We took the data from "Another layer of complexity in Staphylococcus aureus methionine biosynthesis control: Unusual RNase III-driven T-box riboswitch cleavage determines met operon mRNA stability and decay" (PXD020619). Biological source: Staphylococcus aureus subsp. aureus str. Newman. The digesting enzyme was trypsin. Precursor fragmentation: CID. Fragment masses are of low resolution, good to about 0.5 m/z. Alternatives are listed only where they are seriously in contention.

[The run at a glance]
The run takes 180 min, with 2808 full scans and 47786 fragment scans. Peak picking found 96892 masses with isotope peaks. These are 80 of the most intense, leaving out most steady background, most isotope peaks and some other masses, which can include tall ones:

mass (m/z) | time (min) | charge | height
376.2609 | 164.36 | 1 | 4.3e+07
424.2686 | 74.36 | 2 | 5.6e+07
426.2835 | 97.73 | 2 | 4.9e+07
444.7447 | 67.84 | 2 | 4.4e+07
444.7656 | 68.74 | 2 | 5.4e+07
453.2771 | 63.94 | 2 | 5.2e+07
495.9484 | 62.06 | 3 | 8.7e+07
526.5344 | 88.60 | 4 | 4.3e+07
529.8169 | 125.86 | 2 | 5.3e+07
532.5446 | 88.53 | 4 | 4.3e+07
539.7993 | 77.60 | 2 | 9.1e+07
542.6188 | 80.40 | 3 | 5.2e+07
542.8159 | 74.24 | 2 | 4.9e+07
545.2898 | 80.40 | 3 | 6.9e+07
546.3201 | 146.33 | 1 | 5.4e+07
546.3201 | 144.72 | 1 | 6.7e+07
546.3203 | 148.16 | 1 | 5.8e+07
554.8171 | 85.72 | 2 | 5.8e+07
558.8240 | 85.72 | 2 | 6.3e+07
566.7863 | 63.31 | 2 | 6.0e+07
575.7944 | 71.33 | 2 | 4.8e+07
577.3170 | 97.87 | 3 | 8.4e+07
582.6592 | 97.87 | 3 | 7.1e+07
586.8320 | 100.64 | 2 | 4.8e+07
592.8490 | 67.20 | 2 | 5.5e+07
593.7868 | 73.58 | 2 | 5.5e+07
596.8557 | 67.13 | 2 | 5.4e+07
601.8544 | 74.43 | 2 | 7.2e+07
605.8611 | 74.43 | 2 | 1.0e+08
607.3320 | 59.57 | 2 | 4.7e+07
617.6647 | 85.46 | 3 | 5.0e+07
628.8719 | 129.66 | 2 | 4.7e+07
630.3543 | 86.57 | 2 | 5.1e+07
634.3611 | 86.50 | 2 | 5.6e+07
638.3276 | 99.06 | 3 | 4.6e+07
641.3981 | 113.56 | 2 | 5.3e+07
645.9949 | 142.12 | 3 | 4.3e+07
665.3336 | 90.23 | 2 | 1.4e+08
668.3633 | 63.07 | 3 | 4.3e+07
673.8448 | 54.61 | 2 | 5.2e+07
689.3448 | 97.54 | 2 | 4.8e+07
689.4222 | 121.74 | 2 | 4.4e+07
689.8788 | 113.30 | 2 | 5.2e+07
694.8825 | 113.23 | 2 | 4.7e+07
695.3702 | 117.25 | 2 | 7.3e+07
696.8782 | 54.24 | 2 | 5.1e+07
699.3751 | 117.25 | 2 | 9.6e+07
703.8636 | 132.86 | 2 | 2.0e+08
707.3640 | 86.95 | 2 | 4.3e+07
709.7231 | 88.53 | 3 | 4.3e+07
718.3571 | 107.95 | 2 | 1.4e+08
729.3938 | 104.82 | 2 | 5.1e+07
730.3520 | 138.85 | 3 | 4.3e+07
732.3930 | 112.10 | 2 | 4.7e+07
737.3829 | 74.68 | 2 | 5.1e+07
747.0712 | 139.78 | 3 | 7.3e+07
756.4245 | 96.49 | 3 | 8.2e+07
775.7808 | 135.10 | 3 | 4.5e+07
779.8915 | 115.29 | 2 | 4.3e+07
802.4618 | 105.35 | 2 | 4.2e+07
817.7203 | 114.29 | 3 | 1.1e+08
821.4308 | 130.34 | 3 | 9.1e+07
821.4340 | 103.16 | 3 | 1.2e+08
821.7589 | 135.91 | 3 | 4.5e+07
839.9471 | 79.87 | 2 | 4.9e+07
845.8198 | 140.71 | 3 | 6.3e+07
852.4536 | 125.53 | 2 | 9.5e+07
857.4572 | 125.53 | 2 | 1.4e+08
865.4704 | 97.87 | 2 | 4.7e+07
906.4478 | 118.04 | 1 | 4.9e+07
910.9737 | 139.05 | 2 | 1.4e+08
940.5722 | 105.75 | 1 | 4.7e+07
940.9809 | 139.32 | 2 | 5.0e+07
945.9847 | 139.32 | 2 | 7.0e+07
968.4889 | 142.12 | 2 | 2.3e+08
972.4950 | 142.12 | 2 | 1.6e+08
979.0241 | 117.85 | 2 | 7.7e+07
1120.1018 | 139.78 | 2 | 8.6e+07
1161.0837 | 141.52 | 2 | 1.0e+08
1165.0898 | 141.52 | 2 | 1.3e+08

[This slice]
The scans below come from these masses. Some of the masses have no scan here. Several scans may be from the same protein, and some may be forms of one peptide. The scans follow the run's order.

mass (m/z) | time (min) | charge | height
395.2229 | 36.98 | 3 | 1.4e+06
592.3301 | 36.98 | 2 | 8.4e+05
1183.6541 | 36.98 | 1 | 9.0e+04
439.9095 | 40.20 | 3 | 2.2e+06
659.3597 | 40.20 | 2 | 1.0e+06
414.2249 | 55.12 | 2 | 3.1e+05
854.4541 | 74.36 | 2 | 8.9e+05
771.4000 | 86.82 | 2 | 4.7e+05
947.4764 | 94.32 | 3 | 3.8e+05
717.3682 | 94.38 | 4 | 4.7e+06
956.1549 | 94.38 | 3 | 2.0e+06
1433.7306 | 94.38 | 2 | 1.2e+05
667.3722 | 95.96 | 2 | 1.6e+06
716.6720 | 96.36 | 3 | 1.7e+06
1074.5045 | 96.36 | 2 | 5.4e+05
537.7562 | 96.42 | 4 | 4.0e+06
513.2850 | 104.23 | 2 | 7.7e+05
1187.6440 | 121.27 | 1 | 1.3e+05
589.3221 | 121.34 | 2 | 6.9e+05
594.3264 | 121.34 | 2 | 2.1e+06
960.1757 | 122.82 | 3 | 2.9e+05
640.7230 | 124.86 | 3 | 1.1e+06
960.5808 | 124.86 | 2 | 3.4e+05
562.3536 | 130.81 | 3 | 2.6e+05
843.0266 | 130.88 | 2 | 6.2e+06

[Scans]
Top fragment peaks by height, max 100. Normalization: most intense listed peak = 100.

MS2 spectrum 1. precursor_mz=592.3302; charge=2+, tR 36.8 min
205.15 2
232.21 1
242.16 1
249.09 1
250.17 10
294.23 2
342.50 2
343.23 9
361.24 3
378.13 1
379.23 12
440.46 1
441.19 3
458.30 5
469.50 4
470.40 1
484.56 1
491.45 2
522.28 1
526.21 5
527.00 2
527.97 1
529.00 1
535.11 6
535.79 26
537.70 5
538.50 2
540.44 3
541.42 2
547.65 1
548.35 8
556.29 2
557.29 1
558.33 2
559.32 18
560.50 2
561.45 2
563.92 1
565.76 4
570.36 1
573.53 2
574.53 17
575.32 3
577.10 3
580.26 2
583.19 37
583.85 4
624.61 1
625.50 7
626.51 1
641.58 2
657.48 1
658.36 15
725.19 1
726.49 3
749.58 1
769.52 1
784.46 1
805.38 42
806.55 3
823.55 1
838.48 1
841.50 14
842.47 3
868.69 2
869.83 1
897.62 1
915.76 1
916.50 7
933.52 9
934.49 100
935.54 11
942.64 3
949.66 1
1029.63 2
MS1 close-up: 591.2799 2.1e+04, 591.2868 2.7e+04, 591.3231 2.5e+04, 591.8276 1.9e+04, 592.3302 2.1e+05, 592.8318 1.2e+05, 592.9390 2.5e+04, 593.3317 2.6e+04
Labelled peaks: b(2) = 250.17 | y(3) = 343.23 | b(3)-H2O = 361.24 | b(3) = 379.23 | y(4)-NH3 = 441.19 | y(4) = 458.30 | b(4) = 526.21 | y(9)²⁺ = 535.79 | y(5) = 559.32 | y(5)+i = 560.50 | precursor-H2O²⁺ = 583.19 | b(5) = 625.50 | b(5)+i = 626.51 | y(6) = 658.36 | b(6) = 726.49 | y(7) = 805.38 | y(7)+i = 806.55 | b(7) = 841.50 | b(7)+i = 842.47 | y(8)-H2O = 916.50 | y(8) = 934.49 | y(8)+i = 935.54 | b(8) = 942.64 | b(9) = 1029.63
Peptide candidates:
* LK[+8.0142]EFVTDTSK[+8.0142] (confidence 0.99)

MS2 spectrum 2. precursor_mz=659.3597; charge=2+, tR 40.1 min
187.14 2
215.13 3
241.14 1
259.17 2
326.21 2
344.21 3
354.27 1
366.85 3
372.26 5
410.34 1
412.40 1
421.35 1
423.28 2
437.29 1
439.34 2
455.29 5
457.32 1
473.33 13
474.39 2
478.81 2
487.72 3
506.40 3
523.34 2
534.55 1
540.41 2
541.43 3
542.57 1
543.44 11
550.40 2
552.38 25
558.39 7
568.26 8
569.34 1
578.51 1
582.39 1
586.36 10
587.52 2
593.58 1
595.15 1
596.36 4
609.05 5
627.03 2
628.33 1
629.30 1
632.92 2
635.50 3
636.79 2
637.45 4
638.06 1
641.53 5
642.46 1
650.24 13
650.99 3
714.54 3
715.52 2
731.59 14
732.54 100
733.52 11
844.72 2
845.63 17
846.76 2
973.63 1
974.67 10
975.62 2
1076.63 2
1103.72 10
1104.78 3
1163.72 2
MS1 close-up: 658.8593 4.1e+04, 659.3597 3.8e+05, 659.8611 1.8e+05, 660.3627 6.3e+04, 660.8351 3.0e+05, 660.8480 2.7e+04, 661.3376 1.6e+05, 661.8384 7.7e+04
Labelled peaks: a(2) = 187.14 | b(2) = 215.13 | b(3)-H2O = 326.21 | b(3) = 344.21 | y(6)²⁺ = 366.85 | b(4)-H2O = 455.29 | b(4) = 473.33 | b(4)+i = 474.39 | y(4) = 506.40 | y(9)-H2O²⁺ = 543.44 | y(9)²⁺ = 552.38 | a(5) = 558.39 | b(5)-H2O = 568.26 | b(5)-H2O+i = 569.34 | b(5) = 586.36 | b(5)+i = 587.52 | y(10)²⁺ = 609.05 | y(5) = 635.50 | precursor-H2O²⁺ = 650.24 | y(6)-H2O = 714.54 | y(6) = 732.54 | y(6)+i = 733.52 | y(7) = 845.63 | y(7)+i = 846.76 | y(8) = 974.67 | y(8)+i = 975.62 | y(9) = 1103.72 | y(9)+i = 1104.78
Peptide candidates:
* TLEELPENAR[+10.0083]K[+8.0142] (confidence 0.99)

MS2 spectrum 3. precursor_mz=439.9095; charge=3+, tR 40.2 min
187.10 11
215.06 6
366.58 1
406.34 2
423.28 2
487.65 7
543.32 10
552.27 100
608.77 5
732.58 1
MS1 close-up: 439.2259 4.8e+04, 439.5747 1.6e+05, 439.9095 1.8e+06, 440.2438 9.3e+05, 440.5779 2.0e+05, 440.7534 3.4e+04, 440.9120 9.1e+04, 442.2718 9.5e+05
Same neutral mass as scan 2, in a different charge state and at about the same time. The peaks in common include that scan's b(2), y(9)²⁺ and y(10)²⁺.
Labelled peaks: a(2) = 187.10 | b(2) = 215.06 | y(8)²⁺ = 487.65 | y(9)-H2O²⁺ = 543.32 | y(9)²⁺ = 552.27 | y(10)²⁺ = 608.77
Peptide candidates:
* TLEELPENAR[+10.0083]K[+8.0142] (confidence 0.99)

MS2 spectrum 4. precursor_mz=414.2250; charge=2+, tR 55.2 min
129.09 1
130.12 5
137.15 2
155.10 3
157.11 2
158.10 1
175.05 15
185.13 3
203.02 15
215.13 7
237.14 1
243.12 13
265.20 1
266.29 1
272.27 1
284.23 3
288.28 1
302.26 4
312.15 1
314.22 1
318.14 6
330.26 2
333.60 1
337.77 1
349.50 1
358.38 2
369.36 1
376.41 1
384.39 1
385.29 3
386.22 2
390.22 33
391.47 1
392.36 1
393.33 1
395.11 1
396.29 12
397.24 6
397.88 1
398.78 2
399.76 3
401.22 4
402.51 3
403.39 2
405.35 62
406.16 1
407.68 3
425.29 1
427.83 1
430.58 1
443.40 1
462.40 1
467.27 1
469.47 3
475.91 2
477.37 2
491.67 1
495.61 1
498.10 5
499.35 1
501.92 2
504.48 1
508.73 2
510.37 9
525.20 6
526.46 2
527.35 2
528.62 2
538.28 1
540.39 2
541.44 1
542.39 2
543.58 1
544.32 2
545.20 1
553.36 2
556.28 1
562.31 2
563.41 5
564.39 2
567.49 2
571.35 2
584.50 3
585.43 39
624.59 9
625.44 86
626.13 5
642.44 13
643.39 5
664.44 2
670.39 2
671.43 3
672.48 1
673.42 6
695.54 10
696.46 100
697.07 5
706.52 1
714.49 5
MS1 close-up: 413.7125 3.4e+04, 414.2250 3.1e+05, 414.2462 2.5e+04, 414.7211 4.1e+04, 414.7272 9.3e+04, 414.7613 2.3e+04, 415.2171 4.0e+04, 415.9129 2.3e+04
Labelled peaks: y(1) = 155.10 | a(2) = 175.05 | b(2)-H2O = 185.13 | b(2) = 203.02 | y(2) = 284.23 | b(3) = 318.14 | y(3) = 397.24 | precursor-H2O²⁺ = 405.35 | y(4) = 510.37 | y(5) = 625.44 | b(6) = 673.42 | y(6) = 696.46
Peptide candidates:
* MADLLEK[+8.0142] (confidence 0.99)

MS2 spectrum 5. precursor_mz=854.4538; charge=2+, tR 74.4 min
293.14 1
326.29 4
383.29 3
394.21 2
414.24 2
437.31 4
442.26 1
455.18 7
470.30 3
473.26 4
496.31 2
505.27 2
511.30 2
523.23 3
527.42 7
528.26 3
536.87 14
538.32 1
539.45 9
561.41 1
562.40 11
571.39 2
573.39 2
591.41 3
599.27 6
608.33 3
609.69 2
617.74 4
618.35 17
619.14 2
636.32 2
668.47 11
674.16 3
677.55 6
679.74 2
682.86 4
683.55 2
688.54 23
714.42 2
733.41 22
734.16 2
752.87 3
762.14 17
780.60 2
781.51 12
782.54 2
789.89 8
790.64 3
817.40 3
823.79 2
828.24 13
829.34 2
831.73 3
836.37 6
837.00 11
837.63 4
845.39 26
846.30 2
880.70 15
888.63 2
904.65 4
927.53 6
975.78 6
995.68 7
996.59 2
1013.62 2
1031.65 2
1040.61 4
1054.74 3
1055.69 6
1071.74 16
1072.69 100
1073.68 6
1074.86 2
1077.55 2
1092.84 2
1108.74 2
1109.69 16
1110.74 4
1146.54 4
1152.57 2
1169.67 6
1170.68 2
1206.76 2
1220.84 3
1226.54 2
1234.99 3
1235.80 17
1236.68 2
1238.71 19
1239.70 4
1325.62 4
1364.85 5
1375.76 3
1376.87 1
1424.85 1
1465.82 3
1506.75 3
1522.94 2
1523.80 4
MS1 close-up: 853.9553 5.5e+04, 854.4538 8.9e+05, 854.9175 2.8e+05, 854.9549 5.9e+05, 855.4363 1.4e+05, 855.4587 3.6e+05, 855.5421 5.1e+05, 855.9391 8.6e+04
Labelled peaks: b(3)-H2O = 326.29 | b(4)-H2O = 455.18 | b(4) = 473.26 | y(9)²⁺ = 536.87 | y(4) = 562.40 | a(5) = 608.33 | b(5)-H2O = 618.35 | b(5) = 636.32 | y(5) = 677.55 | b(6) = 733.41 | y(6) = 790.64 | precursor-H2O²⁺ = 845.39 | y(7) = 904.65 | y(8) = 975.78 | y(9)-H2O = 1054.74 | y(9)-NH3 = 1055.69 | y(9) = 1072.69 | y(9)+i = 1073.68 | b(10) = 1146.54 | y(10) = 1235.80 | y(10)+i = 1236.68 | y(11) = 1364.85 | y(12) = 1465.82 | b(13)-NH3 = 1506.75 | b(13) = 1523.80
Peptide candidates:
* EITEYPANLDQLK[+8.0142]R[+10.0083] (confidence 0.99)

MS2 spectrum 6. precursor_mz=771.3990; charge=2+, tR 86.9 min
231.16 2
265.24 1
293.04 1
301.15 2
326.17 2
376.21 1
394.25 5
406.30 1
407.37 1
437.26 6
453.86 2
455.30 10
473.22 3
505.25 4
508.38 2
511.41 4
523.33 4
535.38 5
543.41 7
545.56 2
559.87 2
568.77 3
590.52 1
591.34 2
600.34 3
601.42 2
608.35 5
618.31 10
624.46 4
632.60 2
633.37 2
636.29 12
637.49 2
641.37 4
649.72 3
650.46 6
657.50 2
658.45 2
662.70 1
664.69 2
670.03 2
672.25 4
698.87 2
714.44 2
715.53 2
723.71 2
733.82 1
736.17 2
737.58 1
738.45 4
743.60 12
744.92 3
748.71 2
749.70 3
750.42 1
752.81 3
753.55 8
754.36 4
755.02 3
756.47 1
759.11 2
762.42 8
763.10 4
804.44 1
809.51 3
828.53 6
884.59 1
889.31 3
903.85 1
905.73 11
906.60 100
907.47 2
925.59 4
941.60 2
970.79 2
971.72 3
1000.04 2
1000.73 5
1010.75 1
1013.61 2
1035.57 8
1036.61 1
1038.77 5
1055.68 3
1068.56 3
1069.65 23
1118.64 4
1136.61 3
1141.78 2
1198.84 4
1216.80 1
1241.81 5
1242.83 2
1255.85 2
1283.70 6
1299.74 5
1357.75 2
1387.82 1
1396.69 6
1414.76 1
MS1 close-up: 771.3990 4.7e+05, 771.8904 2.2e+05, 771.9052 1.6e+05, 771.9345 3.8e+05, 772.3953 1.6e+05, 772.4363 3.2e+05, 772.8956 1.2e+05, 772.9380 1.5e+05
Relative to scan 5, this peptide measures about 166.11 Da lighter. Shared peaks include that scan's b(4) and b(5). Moved by the same mass: scan 5's y(5) to 511.41 (y(4) here), y(6) to 624.46 (y(5) here), y(7) to 738.45 (y(6) here), y(8) to 809.51 (y(7) here), y(9) to 906.60 (y(8) here).
Labelled peaks: b(3)-H2O = 326.17 | b(4)-H2O = 455.30 | b(4) = 473.22 | y(4) = 511.41 | y(9)²⁺ = 535.38 | a(5) = 608.35 | b(5)-H2O = 618.31 | y(5) = 624.46 | b(5) = 636.29 | b(5)+i = 637.49 | y(11)²⁺ = 650.46 | y(6) = 738.45 | precursor-H2O²⁺ = 762.42 | y(7) = 809.51 | y(8) = 906.60 | y(8)+i = 907.47 | y(9) = 1069.65 | a(10) = 1118.64 | y(11) = 1299.74
Peptide candidates:
* EITEYPANLDQLK[+8.0142] (confidence 0.99)

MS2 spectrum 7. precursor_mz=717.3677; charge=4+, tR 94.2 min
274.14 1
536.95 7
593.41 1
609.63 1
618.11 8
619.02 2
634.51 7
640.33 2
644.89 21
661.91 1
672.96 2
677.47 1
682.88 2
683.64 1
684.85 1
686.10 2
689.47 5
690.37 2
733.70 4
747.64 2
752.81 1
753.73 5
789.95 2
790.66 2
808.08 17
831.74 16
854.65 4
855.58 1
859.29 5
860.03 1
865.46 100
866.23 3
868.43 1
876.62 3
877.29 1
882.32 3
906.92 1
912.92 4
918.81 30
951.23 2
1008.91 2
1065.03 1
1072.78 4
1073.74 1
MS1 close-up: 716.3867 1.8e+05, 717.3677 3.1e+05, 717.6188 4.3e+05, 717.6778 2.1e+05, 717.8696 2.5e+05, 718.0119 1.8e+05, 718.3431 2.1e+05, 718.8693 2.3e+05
Labelled peaks: y(9)²⁺ = 536.95 | y(16)³⁺ = 634.51 | b(11)²⁺ = 644.89 | y(17)³⁺ = 672.96 | y(11)²⁺ = 682.88 | y(12)²⁺ = 733.70 | y(19)³⁺ = 753.73 | y(20)³⁺ or b(14)-NH3²⁺ = 808.08 | y(21)³⁺ = 831.74 | y(14)²⁺ = 854.65 | y(22)³⁺ = 865.46 | y(23)³⁺ = 918.81 | y(16)²⁺ = 951.23 | y(9) = 1072.78 | y(9)+i = 1073.74
Peptide candidates:
* IC[+57.0215]TAYELDGK[+8.0142]EITEYPANLDQLK[+8.0142]R[+10.0083] (confidence 0.99)

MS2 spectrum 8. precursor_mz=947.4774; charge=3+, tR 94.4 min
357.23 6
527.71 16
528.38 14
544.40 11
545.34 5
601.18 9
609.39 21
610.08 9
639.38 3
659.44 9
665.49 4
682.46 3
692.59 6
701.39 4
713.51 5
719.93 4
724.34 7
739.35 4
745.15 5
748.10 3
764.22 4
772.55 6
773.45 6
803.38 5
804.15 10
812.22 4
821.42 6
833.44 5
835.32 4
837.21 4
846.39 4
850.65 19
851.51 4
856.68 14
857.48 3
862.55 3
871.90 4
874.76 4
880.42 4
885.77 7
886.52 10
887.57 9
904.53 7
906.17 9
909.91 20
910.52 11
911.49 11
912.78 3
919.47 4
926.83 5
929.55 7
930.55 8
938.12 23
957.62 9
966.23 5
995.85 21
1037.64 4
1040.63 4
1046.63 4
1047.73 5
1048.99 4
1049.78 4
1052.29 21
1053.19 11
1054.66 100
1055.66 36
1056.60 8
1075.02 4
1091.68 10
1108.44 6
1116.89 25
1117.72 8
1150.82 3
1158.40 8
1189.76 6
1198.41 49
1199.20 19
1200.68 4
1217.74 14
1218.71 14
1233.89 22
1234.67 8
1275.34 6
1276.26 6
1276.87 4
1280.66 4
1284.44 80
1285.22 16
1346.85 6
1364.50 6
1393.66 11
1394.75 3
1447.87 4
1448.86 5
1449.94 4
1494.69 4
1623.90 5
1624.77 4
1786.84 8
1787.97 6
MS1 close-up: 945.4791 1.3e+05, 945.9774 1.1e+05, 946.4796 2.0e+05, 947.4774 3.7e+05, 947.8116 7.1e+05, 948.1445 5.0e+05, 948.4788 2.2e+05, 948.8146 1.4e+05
Labelled peaks: b(3)-H2O = 357.23 | y(4) = 544.40 | y(4)+i = 545.34 | b(5) or y(10)²⁺ = 609.39 | y(5) = 659.44 | y(12)²⁺ = 724.34 | b(13)²⁺ = 748.10 | y(6) = 772.55 | b(7)-H2O = 833.44 | y(22)³⁺ = 856.68 | y(7) = 886.52 | y(23)³⁺ or y(15)²⁺ = 909.91 | y(16)²⁺ = 938.12 | y(8) = 957.62 | y(17)²⁺ = 995.85 | y(9)-NH3 = 1037.64 | y(18)²⁺ = 1052.29 | y(9) = 1054.66 | y(9)+i = 1055.66 | b(19)²⁺ = 1091.68 | y(19)²⁺ = 1116.89 | y(20)²⁺ = 1198.41 | y(10)-NH3 = 1200.68 | y(10) = 1217.74 | y(10)+i = 1218.71 | y(21)²⁺ = 1233.89 | b(11) = 1280.66 | y(22)²⁺ = 1284.44 | y(11) = 1346.85 | b(12) = 1393.66 | b(12)+i = 1394.75 | y(12) = 1447.87 | b(13) = 1494.69 | b(14) = 1623.90 | b(14)+i = 1624.77 | b(15) = 1786.84 | b(15)+i = 1787.97
Peptide candidates:
* IC[+57.0215]TAYELDGKEITEYPANLDQLKR (confidence 0.99)

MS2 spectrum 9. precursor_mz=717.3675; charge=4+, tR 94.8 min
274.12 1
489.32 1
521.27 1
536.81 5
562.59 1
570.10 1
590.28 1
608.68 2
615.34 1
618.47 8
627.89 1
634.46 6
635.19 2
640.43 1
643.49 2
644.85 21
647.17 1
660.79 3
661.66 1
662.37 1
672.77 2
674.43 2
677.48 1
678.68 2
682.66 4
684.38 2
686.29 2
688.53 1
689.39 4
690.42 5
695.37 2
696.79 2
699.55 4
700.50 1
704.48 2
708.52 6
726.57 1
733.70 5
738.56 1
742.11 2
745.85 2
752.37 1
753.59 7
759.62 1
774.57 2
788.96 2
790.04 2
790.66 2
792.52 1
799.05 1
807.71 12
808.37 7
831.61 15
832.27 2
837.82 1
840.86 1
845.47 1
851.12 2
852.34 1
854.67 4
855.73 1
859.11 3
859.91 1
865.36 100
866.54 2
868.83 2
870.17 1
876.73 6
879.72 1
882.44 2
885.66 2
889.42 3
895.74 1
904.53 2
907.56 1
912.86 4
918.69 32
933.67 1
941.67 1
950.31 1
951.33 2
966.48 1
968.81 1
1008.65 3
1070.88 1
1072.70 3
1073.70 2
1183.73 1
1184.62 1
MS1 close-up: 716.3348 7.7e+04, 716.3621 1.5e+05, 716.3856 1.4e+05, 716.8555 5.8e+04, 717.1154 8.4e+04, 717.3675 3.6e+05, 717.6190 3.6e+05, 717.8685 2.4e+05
Same precursor as scan 7. Recurring here: scan 7's y(9)²⁺, y(12)²⁺, y(14)²⁺, y(16)²⁺, y(19)³⁺, y(21)³⁺, y(22)³⁺ and y(23)³⁺.
Labelled peaks: y(9)²⁺ = 536.81 | y(10)²⁺ = 618.47 | b(11)²⁺ = 644.85 | y(12)²⁺ = 733.70 | y(19)³⁺ = 753.59 | b(14)-H2O²⁺ or y(20)³⁺ = 807.71 | y(21)³⁺ = 831.61 | y(14)²⁺ = 854.67 | y(22)³⁺ = 865.36 | y(23)³⁺ = 918.69 | y(16)²⁺ = 951.33 | y(17)²⁺ = 1008.65 | y(9) = 1072.70 | y(9)+i = 1073.70
Peptide candidates:
* IC[+57.0215]TAYELDGK[+8.0142]EITEYPANLDQLK[+8.0142]R[+10.0083] (confidence 0.99)

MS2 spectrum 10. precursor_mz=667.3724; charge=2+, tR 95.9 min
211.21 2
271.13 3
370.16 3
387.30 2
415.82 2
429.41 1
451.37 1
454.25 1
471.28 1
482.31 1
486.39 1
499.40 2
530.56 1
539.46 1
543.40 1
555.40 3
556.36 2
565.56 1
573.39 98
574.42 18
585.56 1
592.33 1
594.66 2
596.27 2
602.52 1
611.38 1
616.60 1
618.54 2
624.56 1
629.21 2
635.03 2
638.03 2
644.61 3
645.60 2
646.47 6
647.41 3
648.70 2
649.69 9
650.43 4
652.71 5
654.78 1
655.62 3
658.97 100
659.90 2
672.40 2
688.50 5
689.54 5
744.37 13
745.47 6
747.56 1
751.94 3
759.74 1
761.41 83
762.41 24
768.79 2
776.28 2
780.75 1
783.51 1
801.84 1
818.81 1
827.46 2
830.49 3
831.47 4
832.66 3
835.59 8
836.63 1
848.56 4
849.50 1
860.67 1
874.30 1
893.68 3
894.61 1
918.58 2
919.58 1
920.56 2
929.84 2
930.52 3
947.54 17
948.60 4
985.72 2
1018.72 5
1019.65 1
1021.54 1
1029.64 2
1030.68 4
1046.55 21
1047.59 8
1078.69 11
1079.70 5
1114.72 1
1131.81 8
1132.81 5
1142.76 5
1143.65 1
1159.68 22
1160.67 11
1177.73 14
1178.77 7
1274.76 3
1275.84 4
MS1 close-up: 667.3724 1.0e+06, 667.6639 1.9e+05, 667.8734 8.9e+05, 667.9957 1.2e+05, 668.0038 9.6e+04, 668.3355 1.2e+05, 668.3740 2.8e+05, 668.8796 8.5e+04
Labelled peaks: b(4) = 499.40 | y(5)-H2O = 555.40 | y(5) = 573.39 | y(5)+i = 574.42 | b(5) = 646.47 | b(5)+i = 647.41 | y(6) = 688.50 | b(6)-NH3 = 744.37 | b(6)-NH3+i = 745.47 | b(6) = 761.41 | b(6)+i = 762.41 | b(7)-H2O = 830.49 | b(7)-NH3 = 831.47 | y(7) = 835.59 | y(7)+i = 836.63 | b(7) = 848.56 | b(7)+i = 849.50 | b(8)-NH3 = 930.52 | b(8) = 947.54 | b(8)+i = 948.60 | a(9) = 1018.72 | b(9)-NH3 = 1029.64 | b(9) = 1046.55 | b(9)+i = 1047.59 | y(9) = 1078.69 | y(9)+i = 1079.70 | b(10)-NH3 = 1142.76 | b(10)-NH3+i = 1143.65 | b(10) = 1159.68 | y(10) = 1177.73 | y(10)+i = 1178.77
Peptide candidates:
* RVGWFDSVVLR (confidence 0.99)

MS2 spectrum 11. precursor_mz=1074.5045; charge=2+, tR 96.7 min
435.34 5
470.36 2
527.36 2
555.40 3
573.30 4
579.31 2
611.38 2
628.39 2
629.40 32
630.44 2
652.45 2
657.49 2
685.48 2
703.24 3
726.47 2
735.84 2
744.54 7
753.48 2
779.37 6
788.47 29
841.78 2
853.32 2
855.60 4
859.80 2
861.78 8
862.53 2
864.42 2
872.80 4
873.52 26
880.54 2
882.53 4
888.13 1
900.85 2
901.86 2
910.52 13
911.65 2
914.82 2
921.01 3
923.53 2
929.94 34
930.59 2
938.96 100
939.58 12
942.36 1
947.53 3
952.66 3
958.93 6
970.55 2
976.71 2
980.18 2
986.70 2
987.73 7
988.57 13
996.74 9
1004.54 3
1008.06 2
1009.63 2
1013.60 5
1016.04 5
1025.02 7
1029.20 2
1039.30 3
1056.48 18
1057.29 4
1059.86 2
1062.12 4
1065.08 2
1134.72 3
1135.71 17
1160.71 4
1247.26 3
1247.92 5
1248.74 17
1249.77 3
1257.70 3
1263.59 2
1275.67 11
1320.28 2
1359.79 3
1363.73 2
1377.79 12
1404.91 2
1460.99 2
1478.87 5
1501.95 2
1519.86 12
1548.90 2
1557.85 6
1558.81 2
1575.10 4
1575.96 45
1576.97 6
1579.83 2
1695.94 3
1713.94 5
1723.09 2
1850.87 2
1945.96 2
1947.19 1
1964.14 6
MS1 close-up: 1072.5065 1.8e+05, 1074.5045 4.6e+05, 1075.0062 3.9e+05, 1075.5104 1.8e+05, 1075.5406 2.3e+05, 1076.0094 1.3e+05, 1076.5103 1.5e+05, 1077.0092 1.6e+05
Labelled peaks: y(3) = 435.34 | b(6) = 573.30 | y(5) = 629.40 | y(5)+i = 630.44 | y(6) = 744.54 | b(8)-H2O = 753.48 | y(13)²⁺ = 788.47 | y(7)-H2O = 855.60 | y(7) = 873.52 | b(9)-H2O = 882.53 | y(15)²⁺ = 910.52 | y(16)-H2O²⁺ = 929.94 | y(16)²⁺ = 938.96 | y(8)-H2O = 970.55 | y(8) = 988.57 | y(17)²⁺ = 996.74 | b(10) = 1013.60 | y(9) = 1135.71 | b(11) = 1160.71 | y(10) = 1248.74 | y(10)+i = 1249.77 | b(12)-H2O = 1257.70 | b(12) = 1275.67 | y(11)-H2O = 1359.79 | y(11) = 1377.79 | b(13) = 1404.91 | y(12) = 1478.87 | b(14) = 1519.86 | y(13)-H2O = 1557.85 | y(13) = 1575.96 | b(16)-H2O = 1695.94 | b(16) = 1713.94 | y(14) = 1723.09 | b(18)-H2O = 1945.96 | b(18) = 1964.14
Peptide candidates:
* VGDGPFPTELFDEDGHHIR[+10.0083] (confidence 0.99)

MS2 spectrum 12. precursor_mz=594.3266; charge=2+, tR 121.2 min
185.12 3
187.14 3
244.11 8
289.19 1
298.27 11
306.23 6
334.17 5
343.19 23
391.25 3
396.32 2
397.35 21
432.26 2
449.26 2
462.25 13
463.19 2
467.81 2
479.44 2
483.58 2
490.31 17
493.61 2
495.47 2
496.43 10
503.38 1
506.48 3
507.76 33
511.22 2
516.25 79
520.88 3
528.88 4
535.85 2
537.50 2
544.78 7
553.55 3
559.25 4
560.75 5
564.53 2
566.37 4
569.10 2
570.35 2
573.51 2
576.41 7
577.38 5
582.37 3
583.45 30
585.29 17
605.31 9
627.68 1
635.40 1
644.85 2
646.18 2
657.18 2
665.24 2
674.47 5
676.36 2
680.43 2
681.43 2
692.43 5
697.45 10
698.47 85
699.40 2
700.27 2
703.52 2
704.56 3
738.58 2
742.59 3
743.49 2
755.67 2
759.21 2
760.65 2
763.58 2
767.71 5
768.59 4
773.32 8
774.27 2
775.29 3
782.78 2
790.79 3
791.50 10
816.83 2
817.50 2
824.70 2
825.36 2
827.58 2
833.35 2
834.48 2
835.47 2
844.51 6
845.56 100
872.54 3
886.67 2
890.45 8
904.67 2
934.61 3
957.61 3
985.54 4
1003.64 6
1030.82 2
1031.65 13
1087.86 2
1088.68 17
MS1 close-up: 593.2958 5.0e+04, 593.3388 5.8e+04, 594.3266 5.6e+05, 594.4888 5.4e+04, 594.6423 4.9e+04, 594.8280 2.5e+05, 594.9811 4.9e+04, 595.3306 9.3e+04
Labelled peaks: y(1) = 185.12 | y(2) = 298.27 | b(3) = 343.19 | y(3) = 397.35 | a(4) = 462.25 | b(4) = 490.31 | y(4) = 496.43 | y(8)²⁺ = 516.25 | y(5)-NH3 = 566.37 | y(5) = 583.45 | precursor-H2O²⁺ = 585.29 | b(5) = 605.31 | b(6) = 692.43 | y(6) = 698.47 | y(6)+i = 699.40 | b(7) = 791.50 | y(7)-H2O = 827.58 | y(7) = 845.56 | b(8)-H2O = 872.54 | b(8) = 890.45 | b(9)-H2O = 985.54 | b(9) = 1003.64 | y(8) = 1031.65 | y(9) = 1088.68
Peptide candidates:
* VGWFDSVVLR[+10.0083] (confidence 0.99)

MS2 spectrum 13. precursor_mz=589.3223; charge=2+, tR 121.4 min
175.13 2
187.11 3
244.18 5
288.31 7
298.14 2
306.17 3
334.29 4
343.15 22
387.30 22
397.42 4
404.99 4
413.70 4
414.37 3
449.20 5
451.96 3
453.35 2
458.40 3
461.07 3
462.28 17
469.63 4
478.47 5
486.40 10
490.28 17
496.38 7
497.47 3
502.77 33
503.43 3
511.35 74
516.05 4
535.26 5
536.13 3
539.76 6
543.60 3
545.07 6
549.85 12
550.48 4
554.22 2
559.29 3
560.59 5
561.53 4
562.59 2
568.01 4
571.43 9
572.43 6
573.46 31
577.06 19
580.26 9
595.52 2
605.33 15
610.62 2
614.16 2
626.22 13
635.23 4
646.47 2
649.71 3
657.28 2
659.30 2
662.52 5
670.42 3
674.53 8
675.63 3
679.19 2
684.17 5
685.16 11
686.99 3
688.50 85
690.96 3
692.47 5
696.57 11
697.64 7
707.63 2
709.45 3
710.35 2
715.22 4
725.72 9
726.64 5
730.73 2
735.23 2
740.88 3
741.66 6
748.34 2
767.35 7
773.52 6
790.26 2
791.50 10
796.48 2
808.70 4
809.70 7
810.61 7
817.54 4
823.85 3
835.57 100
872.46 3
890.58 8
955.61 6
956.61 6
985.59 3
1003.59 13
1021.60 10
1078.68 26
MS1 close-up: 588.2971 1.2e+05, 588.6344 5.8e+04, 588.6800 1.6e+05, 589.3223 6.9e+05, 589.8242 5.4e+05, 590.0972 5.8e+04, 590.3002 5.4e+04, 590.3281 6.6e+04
Against scan 12, the neutral mass is about 10.01 Da lighter. The peaks in common include that scan's b(3), b(4), b(5), b(7), b(8) and b(9). Moved by the same mass: scan 12's y(1) to 175.13, y(2) to 288.31, y(3) to 387.30, y(4) to 486.40, y(5) to 573.46.
Labelled peaks: y(1) = 175.13 | y(2) = 288.31 | b(3) = 343.15 | y(3) = 387.30 | a(4) = 462.28 | y(4) = 486.40 | b(4) = 490.28 | y(8)²⁺ = 511.35 | y(5) = 573.46 | precursor-H2O²⁺ = 580.26 | b(5) = 605.33 | y(6)-H2O = 670.42 | y(6) = 688.50 | b(7)-H2O = 773.52 | b(7) = 791.50 | y(7)-H2O = 817.54 | y(7) = 835.57 | b(8)-H2O = 872.46 | b(8) = 890.58 | b(9)-H2O = 985.59 | b(9) = 1003.59 | y(8) = 1021.60 | y(9) = 1078.68
Peptide candidates:
* VGWFDSVVLR (confidence 0.99)

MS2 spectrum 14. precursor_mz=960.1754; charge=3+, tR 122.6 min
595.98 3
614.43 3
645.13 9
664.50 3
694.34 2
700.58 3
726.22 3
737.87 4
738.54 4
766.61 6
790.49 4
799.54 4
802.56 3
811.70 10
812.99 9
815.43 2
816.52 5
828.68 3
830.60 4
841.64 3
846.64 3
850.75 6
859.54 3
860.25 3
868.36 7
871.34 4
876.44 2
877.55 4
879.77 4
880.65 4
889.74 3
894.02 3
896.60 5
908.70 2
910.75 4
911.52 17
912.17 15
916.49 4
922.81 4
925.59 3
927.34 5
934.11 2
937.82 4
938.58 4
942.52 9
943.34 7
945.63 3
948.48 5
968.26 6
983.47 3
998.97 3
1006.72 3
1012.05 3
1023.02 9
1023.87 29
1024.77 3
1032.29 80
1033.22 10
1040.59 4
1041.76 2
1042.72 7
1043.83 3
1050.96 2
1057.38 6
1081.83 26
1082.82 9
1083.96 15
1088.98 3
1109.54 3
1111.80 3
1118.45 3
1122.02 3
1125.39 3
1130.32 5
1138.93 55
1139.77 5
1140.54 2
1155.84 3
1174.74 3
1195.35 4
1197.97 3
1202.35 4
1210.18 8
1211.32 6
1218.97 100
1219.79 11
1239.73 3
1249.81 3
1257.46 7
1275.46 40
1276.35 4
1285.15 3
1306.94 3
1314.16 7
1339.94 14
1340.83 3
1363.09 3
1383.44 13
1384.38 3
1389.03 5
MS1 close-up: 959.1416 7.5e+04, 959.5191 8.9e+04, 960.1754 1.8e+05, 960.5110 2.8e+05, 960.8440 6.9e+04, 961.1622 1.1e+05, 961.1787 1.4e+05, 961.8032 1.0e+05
Labelled peaks: y(11)²⁺ = 645.13 | y(14)²⁺ = 811.70 | y(21)³⁺ = 812.99 | y(16)²⁺ = 911.52 | y(18)-H2O²⁺ = 1023.02 | y(18)²⁺ = 1032.29 | y(19)²⁺ = 1081.83 | y(20)²⁺ = 1138.93 | y(21)²⁺ = 1218.97 | y(22)²⁺ = 1275.46 | y(23)²⁺ = 1339.94 | y(24)²⁺ = 1383.44
Peptide candidates:
* ISELC[+57.0215]NVQISIFSVGPDR[+10.0083]EQTNLLK[+8.0142] (confidence 0.99)

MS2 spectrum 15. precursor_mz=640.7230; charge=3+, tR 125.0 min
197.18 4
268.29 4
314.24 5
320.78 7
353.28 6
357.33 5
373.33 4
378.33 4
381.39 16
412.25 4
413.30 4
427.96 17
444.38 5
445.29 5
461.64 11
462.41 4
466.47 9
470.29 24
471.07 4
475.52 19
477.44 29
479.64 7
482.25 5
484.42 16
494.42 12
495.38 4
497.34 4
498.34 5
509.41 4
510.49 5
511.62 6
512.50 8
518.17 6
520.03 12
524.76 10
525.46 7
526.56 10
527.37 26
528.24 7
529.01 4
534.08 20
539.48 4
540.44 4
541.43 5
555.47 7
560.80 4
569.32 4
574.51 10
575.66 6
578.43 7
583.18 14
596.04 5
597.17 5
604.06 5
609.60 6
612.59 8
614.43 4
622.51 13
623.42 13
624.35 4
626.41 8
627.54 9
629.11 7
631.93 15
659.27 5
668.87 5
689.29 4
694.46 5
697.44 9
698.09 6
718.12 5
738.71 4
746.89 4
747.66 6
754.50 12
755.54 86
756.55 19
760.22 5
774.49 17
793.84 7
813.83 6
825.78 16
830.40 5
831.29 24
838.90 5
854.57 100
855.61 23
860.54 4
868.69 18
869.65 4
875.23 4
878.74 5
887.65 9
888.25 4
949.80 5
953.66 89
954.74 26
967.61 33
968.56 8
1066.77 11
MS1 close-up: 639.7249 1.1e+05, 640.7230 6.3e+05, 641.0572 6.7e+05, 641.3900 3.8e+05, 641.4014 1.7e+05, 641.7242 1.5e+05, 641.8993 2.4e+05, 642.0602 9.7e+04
Labelled peaks: b(3) = 357.33 | y(3) = 373.33 | y(8)²⁺ = 427.96 | y(4) = 444.38 | b(10)-H2O²⁺ = 475.52 | y(9)²⁺ = 477.44 | b(10)²⁺ = 484.42 | b(5) = 527.37 | b(5)+i = 528.24 | b(11)²⁺ = 534.08 | y(11)²⁺ = 555.47 | b(12)-H2O²⁺ = 574.51 | y(12)²⁺ = 612.59 | y(6)-H2O or b(6)-H2O = 622.51 | b(6)-NH3 or y(6)-NH3 = 623.42 | b(13)-H2O²⁺ or y(13)-H2O²⁺ = 631.93 | b(7) or y(14)²⁺ = 697.44 | y(7) = 755.54 | y(7)+i = 756.55 | b(16)²⁺ = 774.49 | b(17)²⁺ = 831.29 | y(8) = 854.57 | y(8)+i = 855.61 | b(18)²⁺ = 887.65 | y(9) = 953.66 | y(9)+i = 954.74 | b(10) = 967.61 | b(10)+i = 968.56 | b(11) = 1066.77
Peptide candidates:
* DKLAVIGNGVVVDPVALLK (confidence 0.99)

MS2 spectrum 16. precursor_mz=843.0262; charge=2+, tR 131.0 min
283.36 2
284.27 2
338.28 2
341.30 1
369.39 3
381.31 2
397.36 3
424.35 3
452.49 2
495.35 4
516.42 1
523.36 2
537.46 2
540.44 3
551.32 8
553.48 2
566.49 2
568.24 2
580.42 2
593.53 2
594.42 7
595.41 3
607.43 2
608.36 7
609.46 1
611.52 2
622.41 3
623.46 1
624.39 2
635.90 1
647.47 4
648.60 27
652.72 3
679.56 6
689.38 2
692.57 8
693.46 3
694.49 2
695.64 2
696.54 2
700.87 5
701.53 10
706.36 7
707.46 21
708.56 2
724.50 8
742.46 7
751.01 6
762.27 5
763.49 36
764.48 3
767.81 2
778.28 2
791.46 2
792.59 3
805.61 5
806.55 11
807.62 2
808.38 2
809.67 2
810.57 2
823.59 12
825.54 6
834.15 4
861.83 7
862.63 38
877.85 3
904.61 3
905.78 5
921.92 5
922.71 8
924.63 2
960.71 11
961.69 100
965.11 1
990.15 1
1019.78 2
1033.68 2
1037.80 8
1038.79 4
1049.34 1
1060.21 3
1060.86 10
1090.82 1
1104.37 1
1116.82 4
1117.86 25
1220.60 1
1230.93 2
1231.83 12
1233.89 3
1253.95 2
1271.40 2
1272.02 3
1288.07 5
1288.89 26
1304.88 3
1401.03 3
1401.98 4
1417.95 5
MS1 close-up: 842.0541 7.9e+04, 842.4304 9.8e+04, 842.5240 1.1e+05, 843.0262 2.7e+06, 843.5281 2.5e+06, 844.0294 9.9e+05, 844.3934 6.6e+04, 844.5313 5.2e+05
Labelled peaks: a(4) = 369.39 | b(4) = 397.36 | y(4) = 452.49 | a(6) = 540.44 | b(7)-H2O = 607.43 | b(7)-NH3 = 608.36 | b(7)-NH3+i = 609.46 | y(6) = 648.60 | a(8) = 696.54 | y(14)²⁺ = 701.53 | b(8)-H2O = 706.36 | b(8)-NH3 = 707.46 | b(8)-NH3+i = 708.56 | b(8) = 724.50 | y(15)²⁺ = 751.01 | y(7) = 763.49 | y(7)+i = 764.48 | b(9)-H2O = 805.61 | b(9)-NH3 = 806.55 | b(9)-NH3+i = 807.62 | b(9) = 823.59 | precursor-H2O²⁺ = 834.15 | y(8) = 862.63 | b(10)-H2O = 904.61 | b(10) = 922.71 | y(9) = 961.69 | b(11)-H2O = 1019.78 | b(11) = 1037.80 | b(11)+i = 1038.79 | y(10) = 1060.86 | b(12)-H2O = 1116.82 | y(11) = 1117.86 | y(12) = 1231.83 | b(13) = 1233.89 | y(13) = 1288.89 | b(14) = 1304.88 | b(15)-NH3 = 1401.03 | y(14) = 1401.98 | b(15) = 1417.95
Peptide candidates:
* LAVIGNGVVVDPVALLK[+8.0142] (confidence 0.99)

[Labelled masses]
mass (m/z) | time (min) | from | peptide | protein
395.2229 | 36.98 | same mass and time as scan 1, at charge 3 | LK[+8.0142]EFVTDTSK[+8.0142] | purA
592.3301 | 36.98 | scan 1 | LK[+8.0142]EFVTDTSK[+8.0142] | purA
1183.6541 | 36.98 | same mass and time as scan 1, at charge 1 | LK[+8.0142]EFVTDTSK[+8.0142] | purA
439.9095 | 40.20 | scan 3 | TLEELPENAR[+10.0083]K[+8.0142] | purA
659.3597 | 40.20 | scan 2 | TLEELPENAR[+10.0083]K[+8.0142] | purA
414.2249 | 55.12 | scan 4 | MADLLEK[+8.0142] | purA
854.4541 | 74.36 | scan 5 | EITEYPANLDQLK[+8.0142]R[+10.0083] | purA
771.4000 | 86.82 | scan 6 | EITEYPANLDQLK[+8.0142] | purA
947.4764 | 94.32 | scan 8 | IC[+57.0215]TAYELDGKEITEYPANLDQLKR | purA
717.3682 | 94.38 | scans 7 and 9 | IC[+57.0215]TAYELDGK[+8.0142]EITEYPANLDQLK[+8.0142]R[+10.0083] | purA
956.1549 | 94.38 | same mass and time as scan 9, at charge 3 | IC[+57.0215]TAYELDGK[+8.0142]EITEYPANLDQLK[+8.0142]R[+10.0083] | purA
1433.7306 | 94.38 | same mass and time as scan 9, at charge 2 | IC[+57.0215]TAYELDGK[+8.0142]EITEYPANLDQLK[+8.0142]R[+10.0083] | purA
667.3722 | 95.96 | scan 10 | RVGWFDSVVLR | purA
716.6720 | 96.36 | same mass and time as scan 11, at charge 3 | VGDGPFPTELFDEDGHHIR[+10.0083] | purA
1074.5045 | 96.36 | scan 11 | VGDGPFPTELFDEDGHHIR[+10.0083] | purA
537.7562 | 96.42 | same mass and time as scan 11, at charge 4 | VGDGPFPTELFDEDGHHIR[+10.0083] | purA
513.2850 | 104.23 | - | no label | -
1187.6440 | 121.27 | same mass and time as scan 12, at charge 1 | VGWFDSVVLR[+10.0083] | purA
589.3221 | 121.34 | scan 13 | VGWFDSVVLR | purA
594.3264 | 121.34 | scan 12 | VGWFDSVVLR[+10.0083] | purA
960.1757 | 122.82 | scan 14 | ISELC[+57.0215]NVQISIFSVGPDR[+10.0083]EQTNLLK[+8.0142] | purA
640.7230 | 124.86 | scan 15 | DKLAVIGNGVVVDPVALLK | purA
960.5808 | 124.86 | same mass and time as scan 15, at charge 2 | DKLAVIGNGVVVDPVALLK | purA
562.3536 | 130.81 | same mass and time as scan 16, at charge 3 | LAVIGNGVVVDPVALLK[+8.0142] | purA
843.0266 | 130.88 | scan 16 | LAVIGNGVVVDPVALLK[+8.0142] | purA

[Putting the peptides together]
- Scans 1, 2, 3, 4, 5, 6, 7, 8, 9, 10, 11, 12, 13, 14, 15 and 16: 12 peptides of Adenylosuccinate synthetase (purA, P65884). These scans cover residues 63-81, 147-153, 196-205, 272-290, 305-315, 342-365, 385-395 and 400-424 of its 427 residues.